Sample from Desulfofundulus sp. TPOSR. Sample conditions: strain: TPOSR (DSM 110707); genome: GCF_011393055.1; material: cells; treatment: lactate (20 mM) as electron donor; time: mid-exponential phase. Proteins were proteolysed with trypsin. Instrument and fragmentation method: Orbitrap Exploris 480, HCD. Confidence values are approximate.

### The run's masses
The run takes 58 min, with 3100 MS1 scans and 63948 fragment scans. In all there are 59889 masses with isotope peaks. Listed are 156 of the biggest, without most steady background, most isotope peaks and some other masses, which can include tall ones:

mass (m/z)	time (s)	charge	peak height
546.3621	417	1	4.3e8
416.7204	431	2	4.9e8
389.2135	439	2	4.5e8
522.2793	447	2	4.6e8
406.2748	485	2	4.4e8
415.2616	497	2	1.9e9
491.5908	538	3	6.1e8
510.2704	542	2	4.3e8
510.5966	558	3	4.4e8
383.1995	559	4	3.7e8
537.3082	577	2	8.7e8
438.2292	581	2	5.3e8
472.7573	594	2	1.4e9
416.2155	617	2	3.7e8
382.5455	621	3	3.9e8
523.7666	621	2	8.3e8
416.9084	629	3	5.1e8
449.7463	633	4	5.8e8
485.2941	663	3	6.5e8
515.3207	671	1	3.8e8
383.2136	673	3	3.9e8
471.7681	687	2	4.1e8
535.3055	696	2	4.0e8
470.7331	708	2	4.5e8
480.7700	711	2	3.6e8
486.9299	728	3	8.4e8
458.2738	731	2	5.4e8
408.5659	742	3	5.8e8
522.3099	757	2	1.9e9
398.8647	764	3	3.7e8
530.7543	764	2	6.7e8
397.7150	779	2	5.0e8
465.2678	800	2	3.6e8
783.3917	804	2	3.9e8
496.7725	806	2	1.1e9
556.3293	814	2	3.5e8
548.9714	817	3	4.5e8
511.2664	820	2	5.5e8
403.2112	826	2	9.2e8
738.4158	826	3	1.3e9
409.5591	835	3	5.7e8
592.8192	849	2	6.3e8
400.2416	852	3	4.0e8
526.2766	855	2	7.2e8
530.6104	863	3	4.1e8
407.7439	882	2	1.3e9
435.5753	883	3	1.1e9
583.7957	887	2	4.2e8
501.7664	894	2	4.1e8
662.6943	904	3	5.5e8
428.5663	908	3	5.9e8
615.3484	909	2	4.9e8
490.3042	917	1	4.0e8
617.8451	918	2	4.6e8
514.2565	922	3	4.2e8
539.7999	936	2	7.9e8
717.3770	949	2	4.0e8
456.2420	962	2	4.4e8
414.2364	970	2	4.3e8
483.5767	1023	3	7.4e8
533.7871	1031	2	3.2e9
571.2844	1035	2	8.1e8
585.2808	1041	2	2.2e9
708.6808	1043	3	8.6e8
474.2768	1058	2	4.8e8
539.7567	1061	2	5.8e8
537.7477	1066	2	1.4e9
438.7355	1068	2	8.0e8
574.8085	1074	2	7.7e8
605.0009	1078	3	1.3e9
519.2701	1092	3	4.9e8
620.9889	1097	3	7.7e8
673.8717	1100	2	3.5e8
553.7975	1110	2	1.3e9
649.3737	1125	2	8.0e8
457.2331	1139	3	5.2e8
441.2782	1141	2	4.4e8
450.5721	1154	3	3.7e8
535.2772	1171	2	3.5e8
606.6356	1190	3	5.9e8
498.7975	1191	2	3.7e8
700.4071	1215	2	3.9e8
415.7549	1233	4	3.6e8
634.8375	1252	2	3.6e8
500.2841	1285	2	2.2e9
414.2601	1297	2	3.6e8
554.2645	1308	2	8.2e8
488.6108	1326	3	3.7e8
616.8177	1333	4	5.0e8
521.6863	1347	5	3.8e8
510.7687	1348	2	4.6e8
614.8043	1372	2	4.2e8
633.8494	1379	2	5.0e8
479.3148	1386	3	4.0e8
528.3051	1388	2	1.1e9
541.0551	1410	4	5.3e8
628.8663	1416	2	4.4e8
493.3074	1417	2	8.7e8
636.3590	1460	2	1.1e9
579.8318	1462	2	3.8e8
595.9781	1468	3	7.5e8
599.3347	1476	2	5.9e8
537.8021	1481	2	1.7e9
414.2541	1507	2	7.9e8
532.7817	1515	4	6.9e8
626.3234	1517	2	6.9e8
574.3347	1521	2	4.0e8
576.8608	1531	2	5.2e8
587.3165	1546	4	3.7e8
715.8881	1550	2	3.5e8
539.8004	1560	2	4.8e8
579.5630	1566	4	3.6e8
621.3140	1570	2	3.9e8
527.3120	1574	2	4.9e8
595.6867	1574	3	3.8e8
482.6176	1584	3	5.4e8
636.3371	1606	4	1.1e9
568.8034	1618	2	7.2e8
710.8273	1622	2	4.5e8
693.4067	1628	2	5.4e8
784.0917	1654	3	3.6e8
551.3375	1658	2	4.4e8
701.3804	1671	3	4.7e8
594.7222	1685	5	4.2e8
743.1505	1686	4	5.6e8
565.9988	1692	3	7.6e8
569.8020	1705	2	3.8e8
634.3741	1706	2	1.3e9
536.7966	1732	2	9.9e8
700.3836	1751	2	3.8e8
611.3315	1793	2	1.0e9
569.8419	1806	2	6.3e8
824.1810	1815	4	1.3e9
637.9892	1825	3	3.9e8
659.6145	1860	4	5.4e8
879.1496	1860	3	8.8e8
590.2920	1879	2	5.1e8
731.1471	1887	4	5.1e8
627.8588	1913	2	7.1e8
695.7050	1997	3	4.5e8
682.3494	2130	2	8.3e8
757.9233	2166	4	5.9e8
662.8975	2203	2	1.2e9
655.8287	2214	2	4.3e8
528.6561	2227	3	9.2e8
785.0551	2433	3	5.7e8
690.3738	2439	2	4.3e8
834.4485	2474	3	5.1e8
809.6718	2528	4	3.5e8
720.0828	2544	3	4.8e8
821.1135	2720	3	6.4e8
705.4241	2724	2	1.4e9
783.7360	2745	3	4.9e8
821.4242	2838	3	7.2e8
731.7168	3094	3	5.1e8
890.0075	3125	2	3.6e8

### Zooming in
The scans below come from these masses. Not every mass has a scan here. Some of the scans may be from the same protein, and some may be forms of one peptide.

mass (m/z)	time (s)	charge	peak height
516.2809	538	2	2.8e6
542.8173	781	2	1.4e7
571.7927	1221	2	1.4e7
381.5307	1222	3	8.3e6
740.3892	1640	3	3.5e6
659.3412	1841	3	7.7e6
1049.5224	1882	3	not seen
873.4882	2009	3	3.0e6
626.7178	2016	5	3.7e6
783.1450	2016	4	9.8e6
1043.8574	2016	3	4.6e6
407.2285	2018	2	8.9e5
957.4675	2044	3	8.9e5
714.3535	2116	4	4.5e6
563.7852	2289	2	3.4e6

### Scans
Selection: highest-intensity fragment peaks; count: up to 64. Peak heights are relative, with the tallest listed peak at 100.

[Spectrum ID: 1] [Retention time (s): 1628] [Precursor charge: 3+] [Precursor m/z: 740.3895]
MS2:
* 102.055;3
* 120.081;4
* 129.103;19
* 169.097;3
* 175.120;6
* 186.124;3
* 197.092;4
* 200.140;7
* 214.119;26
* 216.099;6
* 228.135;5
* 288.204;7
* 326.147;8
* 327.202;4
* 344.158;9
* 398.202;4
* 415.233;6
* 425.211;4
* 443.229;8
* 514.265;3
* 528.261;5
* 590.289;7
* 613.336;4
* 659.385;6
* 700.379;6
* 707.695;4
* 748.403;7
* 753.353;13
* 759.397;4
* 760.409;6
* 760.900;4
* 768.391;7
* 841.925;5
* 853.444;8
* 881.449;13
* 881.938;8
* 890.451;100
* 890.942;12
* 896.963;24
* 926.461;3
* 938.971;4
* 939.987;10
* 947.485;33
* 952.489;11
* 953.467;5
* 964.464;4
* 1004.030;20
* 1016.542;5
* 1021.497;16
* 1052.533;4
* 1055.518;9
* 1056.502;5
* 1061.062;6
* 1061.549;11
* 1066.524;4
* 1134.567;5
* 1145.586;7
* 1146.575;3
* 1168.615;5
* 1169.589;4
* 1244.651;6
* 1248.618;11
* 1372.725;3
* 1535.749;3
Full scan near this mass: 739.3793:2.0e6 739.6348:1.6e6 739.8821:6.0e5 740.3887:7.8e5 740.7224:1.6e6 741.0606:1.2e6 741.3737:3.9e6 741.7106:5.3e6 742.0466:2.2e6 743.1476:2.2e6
Annotated peaks:
175.120 → y(1) +R
590.289 → y(6)
753.353 → y(7) +Y
881.449 → y(8) +K
952.489 → y(9) +A
853.444 → y(16)++
514.265 → b(5)
613.336 → b(6) +V
700.379 → b(7) +S
926.461 → b(9) +PE
1055.518 → b(10) +E
528.261 → b(10)++
1168.615 → b(11) +I
102.055 → imm. E
What it could be: {"SRGNVVSPEEIVAKYGADTAR": 0.99}
From: Leucine--tRNA ligase (leuS, A0A1M6FH36, Desulfofundulus thermosubterraneus)
Apparently also in the isolation window: AGSQVPFSSINLGTDTSEAGRK, charge 3, m/z 741.38; its peaks: b(3) 216.099, b(4) 344.158, b(5) 443.229, y(7) 748.403, y(10) 1021.497, y(12) 1248.618

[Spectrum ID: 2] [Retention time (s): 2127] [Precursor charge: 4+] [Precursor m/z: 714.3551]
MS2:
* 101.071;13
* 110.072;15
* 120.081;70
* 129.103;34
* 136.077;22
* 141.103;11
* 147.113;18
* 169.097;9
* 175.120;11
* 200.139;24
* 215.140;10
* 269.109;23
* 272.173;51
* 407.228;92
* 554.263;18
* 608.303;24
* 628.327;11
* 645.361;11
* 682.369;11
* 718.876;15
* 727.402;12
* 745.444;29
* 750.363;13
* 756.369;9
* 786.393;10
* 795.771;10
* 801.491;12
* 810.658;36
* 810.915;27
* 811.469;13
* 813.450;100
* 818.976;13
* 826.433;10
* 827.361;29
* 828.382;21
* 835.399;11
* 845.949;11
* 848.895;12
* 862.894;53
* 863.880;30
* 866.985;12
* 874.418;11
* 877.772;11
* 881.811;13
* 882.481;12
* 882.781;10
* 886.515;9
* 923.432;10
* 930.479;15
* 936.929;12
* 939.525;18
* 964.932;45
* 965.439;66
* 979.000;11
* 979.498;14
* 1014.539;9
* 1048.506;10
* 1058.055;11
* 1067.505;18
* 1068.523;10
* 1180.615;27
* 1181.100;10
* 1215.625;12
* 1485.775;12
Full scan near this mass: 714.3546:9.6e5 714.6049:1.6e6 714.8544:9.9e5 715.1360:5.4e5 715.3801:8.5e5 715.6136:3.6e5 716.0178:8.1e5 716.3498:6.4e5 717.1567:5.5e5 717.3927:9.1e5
Annotated peaks:
147.113 → y(1) +K
645.361 → y(6)
813.450 → y(8) +PA
407.228 → y(8)++
1067.505 → b(9)
827.361 → b(14)++
862.894 → b(15)++ +A
964.932 → b(17)++ +FG
129.103 → y(1)-H2O
628.327 → y(6)-NH3
554.263 → internal PAENAA
101.071 → imm. Q
110.072 → imm. H
120.081 → imm. F
136.077 → imm. Y
965.439 → b(17)++ M+1
What it could be: {"TMQGYHVLHPMGWDAFGLPAENAAIK": 0.90}
From: Leucine--tRNA ligase (leuS, A0A1M6FH36, Desulfofundulus thermosubterraneus)

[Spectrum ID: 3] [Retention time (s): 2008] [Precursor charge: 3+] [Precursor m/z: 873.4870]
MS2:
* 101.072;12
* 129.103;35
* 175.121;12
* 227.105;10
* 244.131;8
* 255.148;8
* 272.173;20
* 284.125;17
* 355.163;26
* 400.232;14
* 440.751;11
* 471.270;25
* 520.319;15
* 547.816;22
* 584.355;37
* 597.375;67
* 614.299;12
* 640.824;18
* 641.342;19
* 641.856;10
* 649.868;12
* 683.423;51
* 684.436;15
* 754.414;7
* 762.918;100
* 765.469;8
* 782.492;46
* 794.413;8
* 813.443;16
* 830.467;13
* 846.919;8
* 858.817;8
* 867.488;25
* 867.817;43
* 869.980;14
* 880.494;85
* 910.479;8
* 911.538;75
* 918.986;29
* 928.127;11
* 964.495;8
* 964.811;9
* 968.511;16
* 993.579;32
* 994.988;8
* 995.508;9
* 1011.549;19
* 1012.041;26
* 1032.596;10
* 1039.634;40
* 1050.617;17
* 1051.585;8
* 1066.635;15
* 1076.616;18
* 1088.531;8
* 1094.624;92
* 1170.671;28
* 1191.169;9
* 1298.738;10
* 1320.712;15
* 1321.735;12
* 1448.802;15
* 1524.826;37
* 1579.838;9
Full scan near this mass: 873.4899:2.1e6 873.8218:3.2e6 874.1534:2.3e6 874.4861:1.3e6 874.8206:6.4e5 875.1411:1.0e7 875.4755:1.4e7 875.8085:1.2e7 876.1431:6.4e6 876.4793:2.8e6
Annotated peaks:
175.121 → y(1) +R
272.173 → y(2) +P
400.232 → y(3) +Q
471.270 → y(4) +A
584.355 → y(5) +L
683.423 → y(6) +V
782.492 → y(7) +V
911.538 → y(8) +E
1524.826 → y(13)
762.918 → y(13)++
813.443 → y(14)++ +T
869.980 → y(15)++ +I
1011.549 → y(18)++ +PAD
597.375 → b(5)
765.469 → b(7) +PA
880.494 → b(8) +D
440.751 → b(8)++
993.579 → b(9) +I
1094.624 → b(10) +T
547.816 → b(10)++
918.986 → b(16)++
968.511 → b(17)++ +V
255.148 → y(2)-NH3
754.414 → y(13)-NH3++
1076.616 → b(10)-H2O
910.479 → b(16)-NH3++
1066.635 → a(10)
867.488 → precursor-H2O+++
867.817 → precursor-NH3+++
284.125 → internal PAD
101.072 → imm. Q
What it could be: {"ER[Methyl]VVVPADITPAR[Methyl]M[Oxidation]QEVVLAQPR": 0.40, "E[Methyl]RVVVPADITPAR[Methyl]M[Oxidation]QEVVLAQPR": 0.40}
Same sequence; the site is what is uncertain.
From: a variant or close relative of Leucine--tRNA ligase (leuS, A0A1M6FH36, Desulfofundulus thermosubterraneus), if the peptide is right

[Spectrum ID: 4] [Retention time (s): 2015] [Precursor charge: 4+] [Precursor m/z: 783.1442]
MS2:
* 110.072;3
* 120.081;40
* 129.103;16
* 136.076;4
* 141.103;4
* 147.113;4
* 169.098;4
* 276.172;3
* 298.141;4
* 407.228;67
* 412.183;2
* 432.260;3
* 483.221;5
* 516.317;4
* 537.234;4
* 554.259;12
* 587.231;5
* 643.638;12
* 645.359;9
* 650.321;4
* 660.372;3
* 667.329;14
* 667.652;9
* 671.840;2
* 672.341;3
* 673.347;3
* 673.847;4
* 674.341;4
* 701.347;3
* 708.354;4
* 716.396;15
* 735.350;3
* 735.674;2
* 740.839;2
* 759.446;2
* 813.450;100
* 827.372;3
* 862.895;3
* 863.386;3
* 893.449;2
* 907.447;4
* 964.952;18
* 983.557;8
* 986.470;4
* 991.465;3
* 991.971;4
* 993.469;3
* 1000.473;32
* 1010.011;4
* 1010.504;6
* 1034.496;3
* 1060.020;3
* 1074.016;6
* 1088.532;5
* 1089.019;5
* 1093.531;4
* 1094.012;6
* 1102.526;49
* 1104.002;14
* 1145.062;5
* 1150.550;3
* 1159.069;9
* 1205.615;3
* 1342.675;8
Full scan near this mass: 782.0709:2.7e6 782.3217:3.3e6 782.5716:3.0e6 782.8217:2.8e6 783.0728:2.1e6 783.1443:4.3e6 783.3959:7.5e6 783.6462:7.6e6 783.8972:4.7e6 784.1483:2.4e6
Against scan 2, the neutral mass is about 275.16 Da heavier. Shared peaks include that scan's y(1), y(6), y(8) and y(8)++. Moved by the same mass, divided by the ion's charge: scan 2's b(9) to 1342.675 (b(11) here), b(14)++ to 964.952 (b(16)++ here), b(15)++ to 1000.473 (b(17)++ here), b(17)++ to 1102.526 (b(19)++ here).
Annotated peaks:
147.113 → y(1) +K
516.317 → y(5)
645.359 → y(6) +E
716.396 → y(7) +A
813.450 → y(8) +P
407.228 → y(8)++
983.557 → y(10) +GL
276.172 → b(2) +FK
993.469 → b(8)
1205.615 → b(10) +VL
1342.675 → b(11) +H
671.840 → b(11)++
907.447 → b(15)++
964.952 → b(16)++ +D
643.638 → b(16)+++
1000.473 → b(17)++ +A
1074.016 → b(18)++ +F
1102.526 → b(19)++ +G
735.350 → b(19)+++
1159.069 → b(20)++ +L
129.103 → y(1)-H2O
1010.504 → y(19)-H2O++
991.465 → b(17)-H2O++
991.971 → b(17)-NH3++
1094.012 → b(19)-NH3++
1150.550 → b(20)-NH3++
141.103 → internal PA-CO
169.098 → internal PA
298.141 → internal PAE
412.183 → internal PAEN
483.221 → internal PAENA
554.259 → internal PAENAA
587.231 → internal PMGWD
110.072 → imm. H
120.081 → imm. F
136.076 → imm. Y
672.341 → b(11)++ M+1
What it could be: {"FKTMQGYHVLHPMGWDAFGLPAENAAIK": 0.99}
From: Leucine--tRNA ligase (leuS, A0A1M6FH36, Desulfofundulus thermosubterraneus)

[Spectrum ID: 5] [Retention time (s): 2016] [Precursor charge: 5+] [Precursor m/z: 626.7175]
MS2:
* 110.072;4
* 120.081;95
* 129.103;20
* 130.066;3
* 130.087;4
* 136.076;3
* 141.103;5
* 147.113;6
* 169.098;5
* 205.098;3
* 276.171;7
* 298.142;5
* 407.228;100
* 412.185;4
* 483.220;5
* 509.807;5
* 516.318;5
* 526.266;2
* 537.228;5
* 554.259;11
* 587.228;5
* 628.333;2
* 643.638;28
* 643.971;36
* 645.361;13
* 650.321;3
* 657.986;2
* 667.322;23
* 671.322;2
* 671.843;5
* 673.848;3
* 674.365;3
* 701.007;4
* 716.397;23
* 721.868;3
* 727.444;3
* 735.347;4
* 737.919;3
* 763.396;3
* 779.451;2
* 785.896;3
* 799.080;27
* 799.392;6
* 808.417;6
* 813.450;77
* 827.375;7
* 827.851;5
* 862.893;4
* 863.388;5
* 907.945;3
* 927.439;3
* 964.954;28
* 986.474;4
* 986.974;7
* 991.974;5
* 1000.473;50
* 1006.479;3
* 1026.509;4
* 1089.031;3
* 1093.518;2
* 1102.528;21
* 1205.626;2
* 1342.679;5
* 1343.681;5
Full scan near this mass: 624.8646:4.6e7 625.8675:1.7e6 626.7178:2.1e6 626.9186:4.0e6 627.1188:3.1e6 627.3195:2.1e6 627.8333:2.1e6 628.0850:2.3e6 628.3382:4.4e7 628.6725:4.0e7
The same neutral mass as scan 4, at another charge and at about the same time. The peaks in common include scan 4's b(19)++, b(19)+++, y(1), y(5), y(6), y(7), y(8) and y(8)++.
Annotated peaks:
147.113 → y(1) +K
516.318 → y(5)
645.361 → y(6) +E
716.397 → y(7) +A
813.450 → y(8) +P
407.228 → y(8)++
276.171 → b(2) +FK
1205.626 → b(10)
1342.679 → b(11) +H
671.843 → b(11)++
785.896 → b(13)++ +PM
964.954 → b(16)++ +GWD
643.638 → b(16)+++
1000.473 → b(17)++ +A
667.322 → b(17)+++
1102.528 → b(19)++ +FG
735.347 → b(19)+++
129.103 → y(1)-H2O
130.087 → y(1)-NH3
628.333 → y(6)-NH3
1093.518 → b(19)-H2O++
141.103 → internal PA-CO
169.098 → internal PA
205.098 → internal FG
298.142 → internal PAE
412.185 → internal PAEN
483.220 → internal PAENA
554.259 → internal PAENAA
587.228 → internal PMGWD
110.072 → imm. H
120.081 → imm. F
136.076 → imm. Y
643.971 → b(16)+++ M+1
1343.681 → b(11) M+1
What it could be: {"FKTMQGYHVLHPMGWDAFGLPAENAAIK": 0.90}
From: Leucine--tRNA ligase (leuS, A0A1M6FH36, Desulfofundulus thermosubterraneus)

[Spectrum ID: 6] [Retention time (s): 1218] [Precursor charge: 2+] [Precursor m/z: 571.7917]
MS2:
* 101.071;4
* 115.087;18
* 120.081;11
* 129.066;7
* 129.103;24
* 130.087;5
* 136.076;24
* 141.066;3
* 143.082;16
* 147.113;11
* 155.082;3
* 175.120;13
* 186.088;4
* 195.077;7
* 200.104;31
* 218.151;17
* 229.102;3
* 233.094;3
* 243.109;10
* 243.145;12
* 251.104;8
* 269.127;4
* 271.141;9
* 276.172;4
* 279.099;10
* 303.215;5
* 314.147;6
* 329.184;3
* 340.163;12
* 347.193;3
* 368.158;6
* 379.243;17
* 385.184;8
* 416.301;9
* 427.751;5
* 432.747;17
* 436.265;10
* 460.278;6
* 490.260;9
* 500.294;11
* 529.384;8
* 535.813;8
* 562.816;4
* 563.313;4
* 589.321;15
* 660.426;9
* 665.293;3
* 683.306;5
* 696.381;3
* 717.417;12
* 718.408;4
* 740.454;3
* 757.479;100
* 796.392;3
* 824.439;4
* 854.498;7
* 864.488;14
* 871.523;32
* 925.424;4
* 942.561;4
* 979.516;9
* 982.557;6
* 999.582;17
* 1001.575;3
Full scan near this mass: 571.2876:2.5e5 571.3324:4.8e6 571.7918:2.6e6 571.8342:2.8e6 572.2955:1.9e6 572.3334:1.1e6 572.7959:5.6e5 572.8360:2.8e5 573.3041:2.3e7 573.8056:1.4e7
Annotated peaks:
147.113 → y(1) +K
218.151 → y(2) +A
347.193 → y(3) +E
460.278 → y(4) +I
589.321 → y(5) +E
717.417 → y(6) +K
864.488 → y(7) +F
432.747 → y(7)++
979.516 → y(8) +D
490.260 → y(8)++
279.099 → b(2) +YD
683.306 → b(5) +FKE
796.392 → b(6) +I
129.103 → y(1)-H2O
130.087 → y(1)-NH3
329.184 → y(3)-H2O
665.293 → b(5)-H2O
251.104 → a(2)
120.081 → imm. F
136.076 → imm. Y
What it could be: {"YDFKEIEAK": 0.99}
From: Leucine--tRNA ligase (leuS, A0A1M6FH36, Desulfofundulus thermosubterraneus)

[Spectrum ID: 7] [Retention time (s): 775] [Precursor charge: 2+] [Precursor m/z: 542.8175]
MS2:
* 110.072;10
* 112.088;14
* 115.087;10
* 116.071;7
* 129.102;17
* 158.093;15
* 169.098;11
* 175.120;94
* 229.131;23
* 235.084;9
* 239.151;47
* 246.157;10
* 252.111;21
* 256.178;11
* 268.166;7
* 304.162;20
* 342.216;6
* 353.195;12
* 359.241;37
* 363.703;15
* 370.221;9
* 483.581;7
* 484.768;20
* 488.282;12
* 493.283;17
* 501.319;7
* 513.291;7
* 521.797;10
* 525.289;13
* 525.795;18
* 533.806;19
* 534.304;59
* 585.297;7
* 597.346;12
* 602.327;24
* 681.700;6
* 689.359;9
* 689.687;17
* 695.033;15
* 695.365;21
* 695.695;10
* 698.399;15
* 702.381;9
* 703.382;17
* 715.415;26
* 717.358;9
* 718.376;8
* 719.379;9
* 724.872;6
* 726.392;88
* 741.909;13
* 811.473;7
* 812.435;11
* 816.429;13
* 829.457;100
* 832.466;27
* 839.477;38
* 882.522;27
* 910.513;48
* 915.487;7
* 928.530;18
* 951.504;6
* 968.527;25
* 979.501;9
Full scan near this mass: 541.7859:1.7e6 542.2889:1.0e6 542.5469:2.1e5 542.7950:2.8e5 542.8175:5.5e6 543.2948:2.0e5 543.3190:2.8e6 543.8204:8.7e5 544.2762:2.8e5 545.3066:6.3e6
Annotated peaks:
175.120 → y(1) +R
246.157 → y(2) +A
359.241 → y(3) +I
488.282 → y(4) +E
602.327 → y(5) +N
715.415 → y(6) +L
829.457 → y(7) +N
493.283 → y(8)++ +R
256.178 → b(2) +VR
370.221 → b(3) +N
597.346 → b(5) +LN
726.392 → b(6) +E
363.703 → b(6)++
839.477 → b(7) +I
910.513 → b(8) +A
158.093 → y(1)-NH3
229.131 → y(2)-NH3
342.216 → y(3)-NH3
585.297 → y(5)-NH3
812.435 → y(7)-NH3
968.527 → y(8)-NH3
484.768 → y(8)-NH3++
239.151 → b(2)-NH3
353.195 → b(3)-NH3
698.399 → a(6)
882.522 → a(8)
533.806 → precursor-H2O++
534.304 → precursor-NH3++
112.088 → imm. R-NH3
What it could be: {"VRNLNEIAR": 0.99}
From: Leucine--tRNA ligase (leuS, A0A1M6FH36, Desulfofundulus thermosubterraneus)

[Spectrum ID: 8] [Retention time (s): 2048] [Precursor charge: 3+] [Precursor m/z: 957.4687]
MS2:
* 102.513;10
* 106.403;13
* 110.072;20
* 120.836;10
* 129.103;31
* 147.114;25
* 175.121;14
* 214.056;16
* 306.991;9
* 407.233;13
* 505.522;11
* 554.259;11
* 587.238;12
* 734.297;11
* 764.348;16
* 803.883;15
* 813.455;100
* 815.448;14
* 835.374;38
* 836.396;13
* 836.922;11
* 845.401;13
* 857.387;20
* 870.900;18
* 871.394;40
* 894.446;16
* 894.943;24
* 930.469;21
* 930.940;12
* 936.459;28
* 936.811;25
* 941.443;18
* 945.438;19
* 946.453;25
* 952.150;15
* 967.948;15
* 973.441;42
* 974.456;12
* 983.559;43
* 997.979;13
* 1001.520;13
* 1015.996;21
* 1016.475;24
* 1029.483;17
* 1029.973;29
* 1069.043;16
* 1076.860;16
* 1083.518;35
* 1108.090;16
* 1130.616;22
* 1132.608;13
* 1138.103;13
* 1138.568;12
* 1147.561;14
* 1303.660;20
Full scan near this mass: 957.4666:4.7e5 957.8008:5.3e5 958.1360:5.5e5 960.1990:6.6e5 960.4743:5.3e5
Relative to scan 2, the neutral mass is about 15.99 Da heavier. The peaks in common include that scan's y(1), y(8) and y(8)++. Shifted by that mass, divided by the ion's charge: that scan's b(9) to 1083.518, b(14)++ to 835.374, b(15)++ to 870.900.
Annotated peaks:
147.114 → y(1) +K
813.455 → y(8)
407.233 → y(8)++
983.559 → y(10) +GL
1130.616 → y(11) +F
894.446 → y(17)++
1069.043 → y(20)++ +VLH
734.297 → b(6)
946.453 → b(8) +VL
1083.518 → b(9) +H
835.374 → b(14)++
870.900 → b(15)++ +A
1029.483 → b(18)++ +FGL
129.103 → y(1)-H2O
836.922 → y(16)-H2O++
554.259 → internal PAENAA
110.072 → imm. H
894.943 → y(17)++ M+1
What it could be: {"TM[Oxidation]QGYHVLHPMGWDAFGLPAENAAIK": 0.90}
From: Leucine--tRNA ligase (leuS, A0A1M6FH36, Desulfofundulus thermosubterraneus)

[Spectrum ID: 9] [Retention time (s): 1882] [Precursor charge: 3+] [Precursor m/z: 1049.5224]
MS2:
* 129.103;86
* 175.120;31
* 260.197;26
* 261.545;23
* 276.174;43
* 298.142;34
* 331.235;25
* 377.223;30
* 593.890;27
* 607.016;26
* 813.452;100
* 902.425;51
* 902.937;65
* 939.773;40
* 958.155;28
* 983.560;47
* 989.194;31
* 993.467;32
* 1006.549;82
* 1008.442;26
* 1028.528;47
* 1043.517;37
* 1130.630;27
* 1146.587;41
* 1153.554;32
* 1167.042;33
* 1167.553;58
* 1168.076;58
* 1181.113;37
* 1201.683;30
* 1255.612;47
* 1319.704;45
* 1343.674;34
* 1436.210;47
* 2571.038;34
Annotated peaks:
260.197 → y(2) +IK
331.235 → y(3) +A
813.452 → y(8)
983.560 → y(10) +GL
1130.630 → y(11) +F
1201.683 → y(12) +A
902.425 → y(17)++
1255.612 → y(23)++
276.174 → b(2) +FK
377.223 → b(3) +T
993.467 → b(8)
1167.042 → b(20)++
129.103 → y(1)-H2O
1043.517 → precursor-NH3+++
298.142 → internal PAE
1167.553 → b(20)++ M+1
What it could be: {"FKTMQGYHVLHPM[Oxidation]GWDAFGLPAENAAIK with an M+1 precursor": 0.45, "FKTMQGYHVLHPMGW[Oxidation]DAFGLPAENAAIK with an M+1 precursor": 0.30, "FKTMQGYHVLH[Oxidation]PMGWDAFGLPAENAAIK with an M+1 precursor": 0.05}
Same sequence; the site is what is uncertain.
From: Leucine--tRNA ligase (leuS, A0A1M6FH36, Desulfofundulus thermosubterraneus)

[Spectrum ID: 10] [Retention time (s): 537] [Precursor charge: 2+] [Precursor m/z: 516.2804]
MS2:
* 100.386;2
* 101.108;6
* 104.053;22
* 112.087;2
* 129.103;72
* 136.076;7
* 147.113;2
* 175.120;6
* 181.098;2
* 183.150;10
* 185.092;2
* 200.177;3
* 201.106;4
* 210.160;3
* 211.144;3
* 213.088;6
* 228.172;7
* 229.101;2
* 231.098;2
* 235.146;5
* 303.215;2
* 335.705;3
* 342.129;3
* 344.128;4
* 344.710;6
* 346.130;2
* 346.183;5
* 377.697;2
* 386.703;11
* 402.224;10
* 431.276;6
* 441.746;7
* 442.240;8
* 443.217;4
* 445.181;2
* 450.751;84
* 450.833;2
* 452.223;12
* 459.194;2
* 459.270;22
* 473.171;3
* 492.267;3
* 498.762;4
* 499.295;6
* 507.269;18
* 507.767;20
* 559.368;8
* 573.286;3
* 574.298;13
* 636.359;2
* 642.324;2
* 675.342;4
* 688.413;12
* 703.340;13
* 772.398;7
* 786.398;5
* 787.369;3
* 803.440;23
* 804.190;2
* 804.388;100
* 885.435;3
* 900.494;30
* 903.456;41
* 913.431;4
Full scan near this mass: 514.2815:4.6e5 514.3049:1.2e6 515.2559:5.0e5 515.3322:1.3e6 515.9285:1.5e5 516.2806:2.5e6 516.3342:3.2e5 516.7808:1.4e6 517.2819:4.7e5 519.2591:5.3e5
Annotated peaks:
175.120 → y(1) +R
346.183 → y(3) +GN
459.270 → y(4) +I
574.298 → y(5) +D
703.340 → y(6) +E
804.388 → y(7) +T
903.456 → y(8) +V
228.172 → b(2) +KV
573.286 → b(5) +TED
442.240 → y(4)-NH3
210.160 → b(2)-H2O
211.144 → b(2)-NH3
101.108 → a(1)
200.177 → a(2)
507.269 → precursor-H2O++
507.767 → precursor-NH3++
213.088 → internal TE-H2O
231.098 → internal TE
112.087 → imm. R-NH3
What it could be: {"KVTEDIGNR": 0.99}
From: Leucine--tRNA ligase (leuS, A0A1M6FH36, Desulfofundulus thermosubterraneus)

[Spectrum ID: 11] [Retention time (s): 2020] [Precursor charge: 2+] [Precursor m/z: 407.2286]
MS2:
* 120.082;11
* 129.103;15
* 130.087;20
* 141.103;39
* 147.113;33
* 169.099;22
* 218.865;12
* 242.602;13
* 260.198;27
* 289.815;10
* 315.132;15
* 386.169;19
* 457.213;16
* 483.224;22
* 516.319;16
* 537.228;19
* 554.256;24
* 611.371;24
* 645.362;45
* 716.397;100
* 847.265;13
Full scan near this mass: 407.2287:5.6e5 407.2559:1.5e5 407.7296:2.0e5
Against scan 4, this peptide measures about 2316.11 Da lighter. The two peak together, so the shorter may have broken off the longer in the ion source. The peaks in common include scan 4's y(1), y(5), y(6) and y(7).
Annotated peaks:
147.113 → y(1) +K
260.198 → y(2) +I
516.319 → y(5) +NAA
645.362 → y(6) +E
716.397 → y(7) +A
169.099 → b(2) +PA
483.224 → b(5) +ENA
554.256 → b(6) +A
129.103 → y(1)-H2O
130.087 → y(1)-NH3
537.228 → b(6)-NH3
141.103 → a(2)
315.132 → internal AEN
386.169 → internal AENA
What it could be: {"PAENAAIK": 0.99}
From: Leucine--tRNA ligase (leuS, A0A1M6FH36, Desulfofundulus thermosubterraneus)

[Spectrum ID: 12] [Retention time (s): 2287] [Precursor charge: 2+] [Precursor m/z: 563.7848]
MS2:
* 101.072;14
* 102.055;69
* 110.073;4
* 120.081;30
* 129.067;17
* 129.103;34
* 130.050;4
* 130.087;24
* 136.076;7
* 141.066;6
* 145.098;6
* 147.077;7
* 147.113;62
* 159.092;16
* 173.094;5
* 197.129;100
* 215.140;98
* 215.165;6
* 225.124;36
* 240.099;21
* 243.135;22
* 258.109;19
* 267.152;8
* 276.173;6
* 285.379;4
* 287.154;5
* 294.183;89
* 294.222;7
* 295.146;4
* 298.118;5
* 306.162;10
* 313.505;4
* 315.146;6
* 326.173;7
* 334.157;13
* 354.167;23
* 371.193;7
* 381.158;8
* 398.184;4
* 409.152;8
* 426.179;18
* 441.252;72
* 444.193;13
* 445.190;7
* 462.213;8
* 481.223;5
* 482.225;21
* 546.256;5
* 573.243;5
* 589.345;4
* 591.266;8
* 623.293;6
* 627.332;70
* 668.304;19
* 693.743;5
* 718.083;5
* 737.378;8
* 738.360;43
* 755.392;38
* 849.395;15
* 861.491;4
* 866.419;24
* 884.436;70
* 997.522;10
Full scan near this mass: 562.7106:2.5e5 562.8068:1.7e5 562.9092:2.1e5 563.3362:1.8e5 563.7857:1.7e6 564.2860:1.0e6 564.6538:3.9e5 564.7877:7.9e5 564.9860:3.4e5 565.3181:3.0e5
Annotated peaks:
147.113 → y(1) +K
294.183 → y(2) +F
441.252 → y(3) +F
627.332 → y(4) +W
755.392 → y(5) +Q
884.436 → y(6) +E
997.522 → y(7) +L
243.135 → b(2) +EL
129.103 → y(1)-H2O
130.087 → y(1)-NH3
276.173 → y(2)-H2O
738.360 → y(5)-NH3
866.419 → y(6)-H2O
225.124 → b(2)-H2O
354.167 → b(3)-H2O
482.225 → b(4)-H2O
668.304 → b(5)-H2O
102.055 → a(1)
215.140 → a(2)
240.099 → internal EQ-H2O
258.109 → internal EQ
267.152 → internal FF-CO
287.154 → internal QW-CO
295.146 → internal FF
306.162 → internal WF-CO
315.146 → internal QW
334.157 → internal WF
371.193 → internal LEQ
426.179 → internal EQW-H2O
444.193 → internal EQW
462.213 → internal QWF
481.223 → internal WFF
101.072 → imm. Q
120.081 → imm. F
159.092 → imm. W
What it could be: {"ELEQWFFK": 0.99}
From: Leucine--tRNA ligase (leuS, A0A1M6FH36, Desulfofundulus thermosubterraneus)

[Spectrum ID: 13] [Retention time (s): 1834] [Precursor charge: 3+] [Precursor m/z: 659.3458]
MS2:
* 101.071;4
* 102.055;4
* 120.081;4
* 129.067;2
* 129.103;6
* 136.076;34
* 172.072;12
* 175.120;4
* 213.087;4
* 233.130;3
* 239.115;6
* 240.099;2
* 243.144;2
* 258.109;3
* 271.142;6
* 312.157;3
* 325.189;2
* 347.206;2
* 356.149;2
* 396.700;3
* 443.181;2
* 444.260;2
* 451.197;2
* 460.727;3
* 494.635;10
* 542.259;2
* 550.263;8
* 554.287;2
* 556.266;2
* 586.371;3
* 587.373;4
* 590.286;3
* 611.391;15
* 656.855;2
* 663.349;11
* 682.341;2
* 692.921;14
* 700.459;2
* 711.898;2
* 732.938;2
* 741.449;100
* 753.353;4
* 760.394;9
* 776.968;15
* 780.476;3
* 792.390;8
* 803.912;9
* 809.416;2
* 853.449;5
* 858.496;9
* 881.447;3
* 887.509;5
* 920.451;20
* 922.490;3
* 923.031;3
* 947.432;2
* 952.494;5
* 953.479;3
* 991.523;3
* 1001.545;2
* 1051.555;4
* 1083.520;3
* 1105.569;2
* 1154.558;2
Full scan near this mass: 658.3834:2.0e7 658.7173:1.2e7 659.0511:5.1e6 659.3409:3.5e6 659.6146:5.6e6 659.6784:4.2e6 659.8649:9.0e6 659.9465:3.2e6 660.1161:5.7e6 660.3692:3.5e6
Relative to scan 1, this peptide measures about 243.13 Da lighter. The peaks in common include scan 1's y(1), y(6), y(7), y(8), y(9) and y(16)++. Moved by the same mass: that scan's b(5) to 271.142 (b(3) here).
Annotated peaks:
175.120 → y(1) +R
347.206 → y(3) +TA
590.286 → y(6) +GAD
753.353 → y(7) +Y
881.447 → y(8) +K
952.494 → y(9) +A
1051.555 → y(10) +V
760.394 → y(14)++
803.912 → y(15)++ +S
853.449 → y(16)++ +V
172.072 → b(2) +GN
271.142 → b(3) +V
554.287 → b(6) +VSP
243.144 → a(3)
356.149 → internal PEE
443.181 → internal SPEE
102.055 → imm. E
136.076 → imm. Y
What it could be: {"GNVVSPEEIVAKYGADTAR": 0.99}
From: Leucine--tRNA ligase (leuS, A0A1M6FH36, Desulfofundulus thermosubterraneus)

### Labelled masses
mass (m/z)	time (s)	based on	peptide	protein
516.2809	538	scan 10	KVTEDIGNR	leuS
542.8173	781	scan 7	VRNLNEIAR	leuS
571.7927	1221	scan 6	YDFKEIEAK	leuS
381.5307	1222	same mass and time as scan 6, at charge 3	YDFKEIEAK	leuS
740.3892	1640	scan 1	SRGNVVSPEEIVAKYGADTAR	leuS
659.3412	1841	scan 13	GNVVSPEEIVAKYGADTAR	leuS
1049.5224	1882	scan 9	FKTMQGYHVLHPM[Oxidation]GWDAFGLPAENAAIK with an M+1 precursor (site uncertain)	leuS
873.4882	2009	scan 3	ER[Methyl]VVVPADITPAR[Methyl]M[Oxidation]QEVVLAQPR (only a guess)	a variant or close relative of leuS, if the peptide is right
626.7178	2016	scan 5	FKTMQGYHVLHPMGWDAFGLPAENAAIK	leuS
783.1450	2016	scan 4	FKTMQGYHVLHPMGWDAFGLPAENAAIK	leuS
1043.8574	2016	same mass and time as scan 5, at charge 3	FKTMQGYHVLHPMGWDAFGLPAENAAIK	leuS
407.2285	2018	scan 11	PAENAAIK	leuS
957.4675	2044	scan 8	TM[Oxidation]QGYHVLHPMGWDAFGLPAENAAIK	leuS
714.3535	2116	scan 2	TMQGYHVLHPMGWDAFGLPAENAAIK	leuS
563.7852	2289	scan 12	ELEQWFFK	leuS

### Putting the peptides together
- Scans 1, 2, 4, 5, 6, 7, 8, 9, 10, 11, 12 and 13: 9 peptides of Leucine--tRNA ligase (leuS, A0A1M6FH36, Desulfofundulus thermosubterraneus). These scans cover residues 54-62, 114-141, 237-244, 338-346, 636-656 and 725-733 of its 876 residues. Scan 3 may belong here too.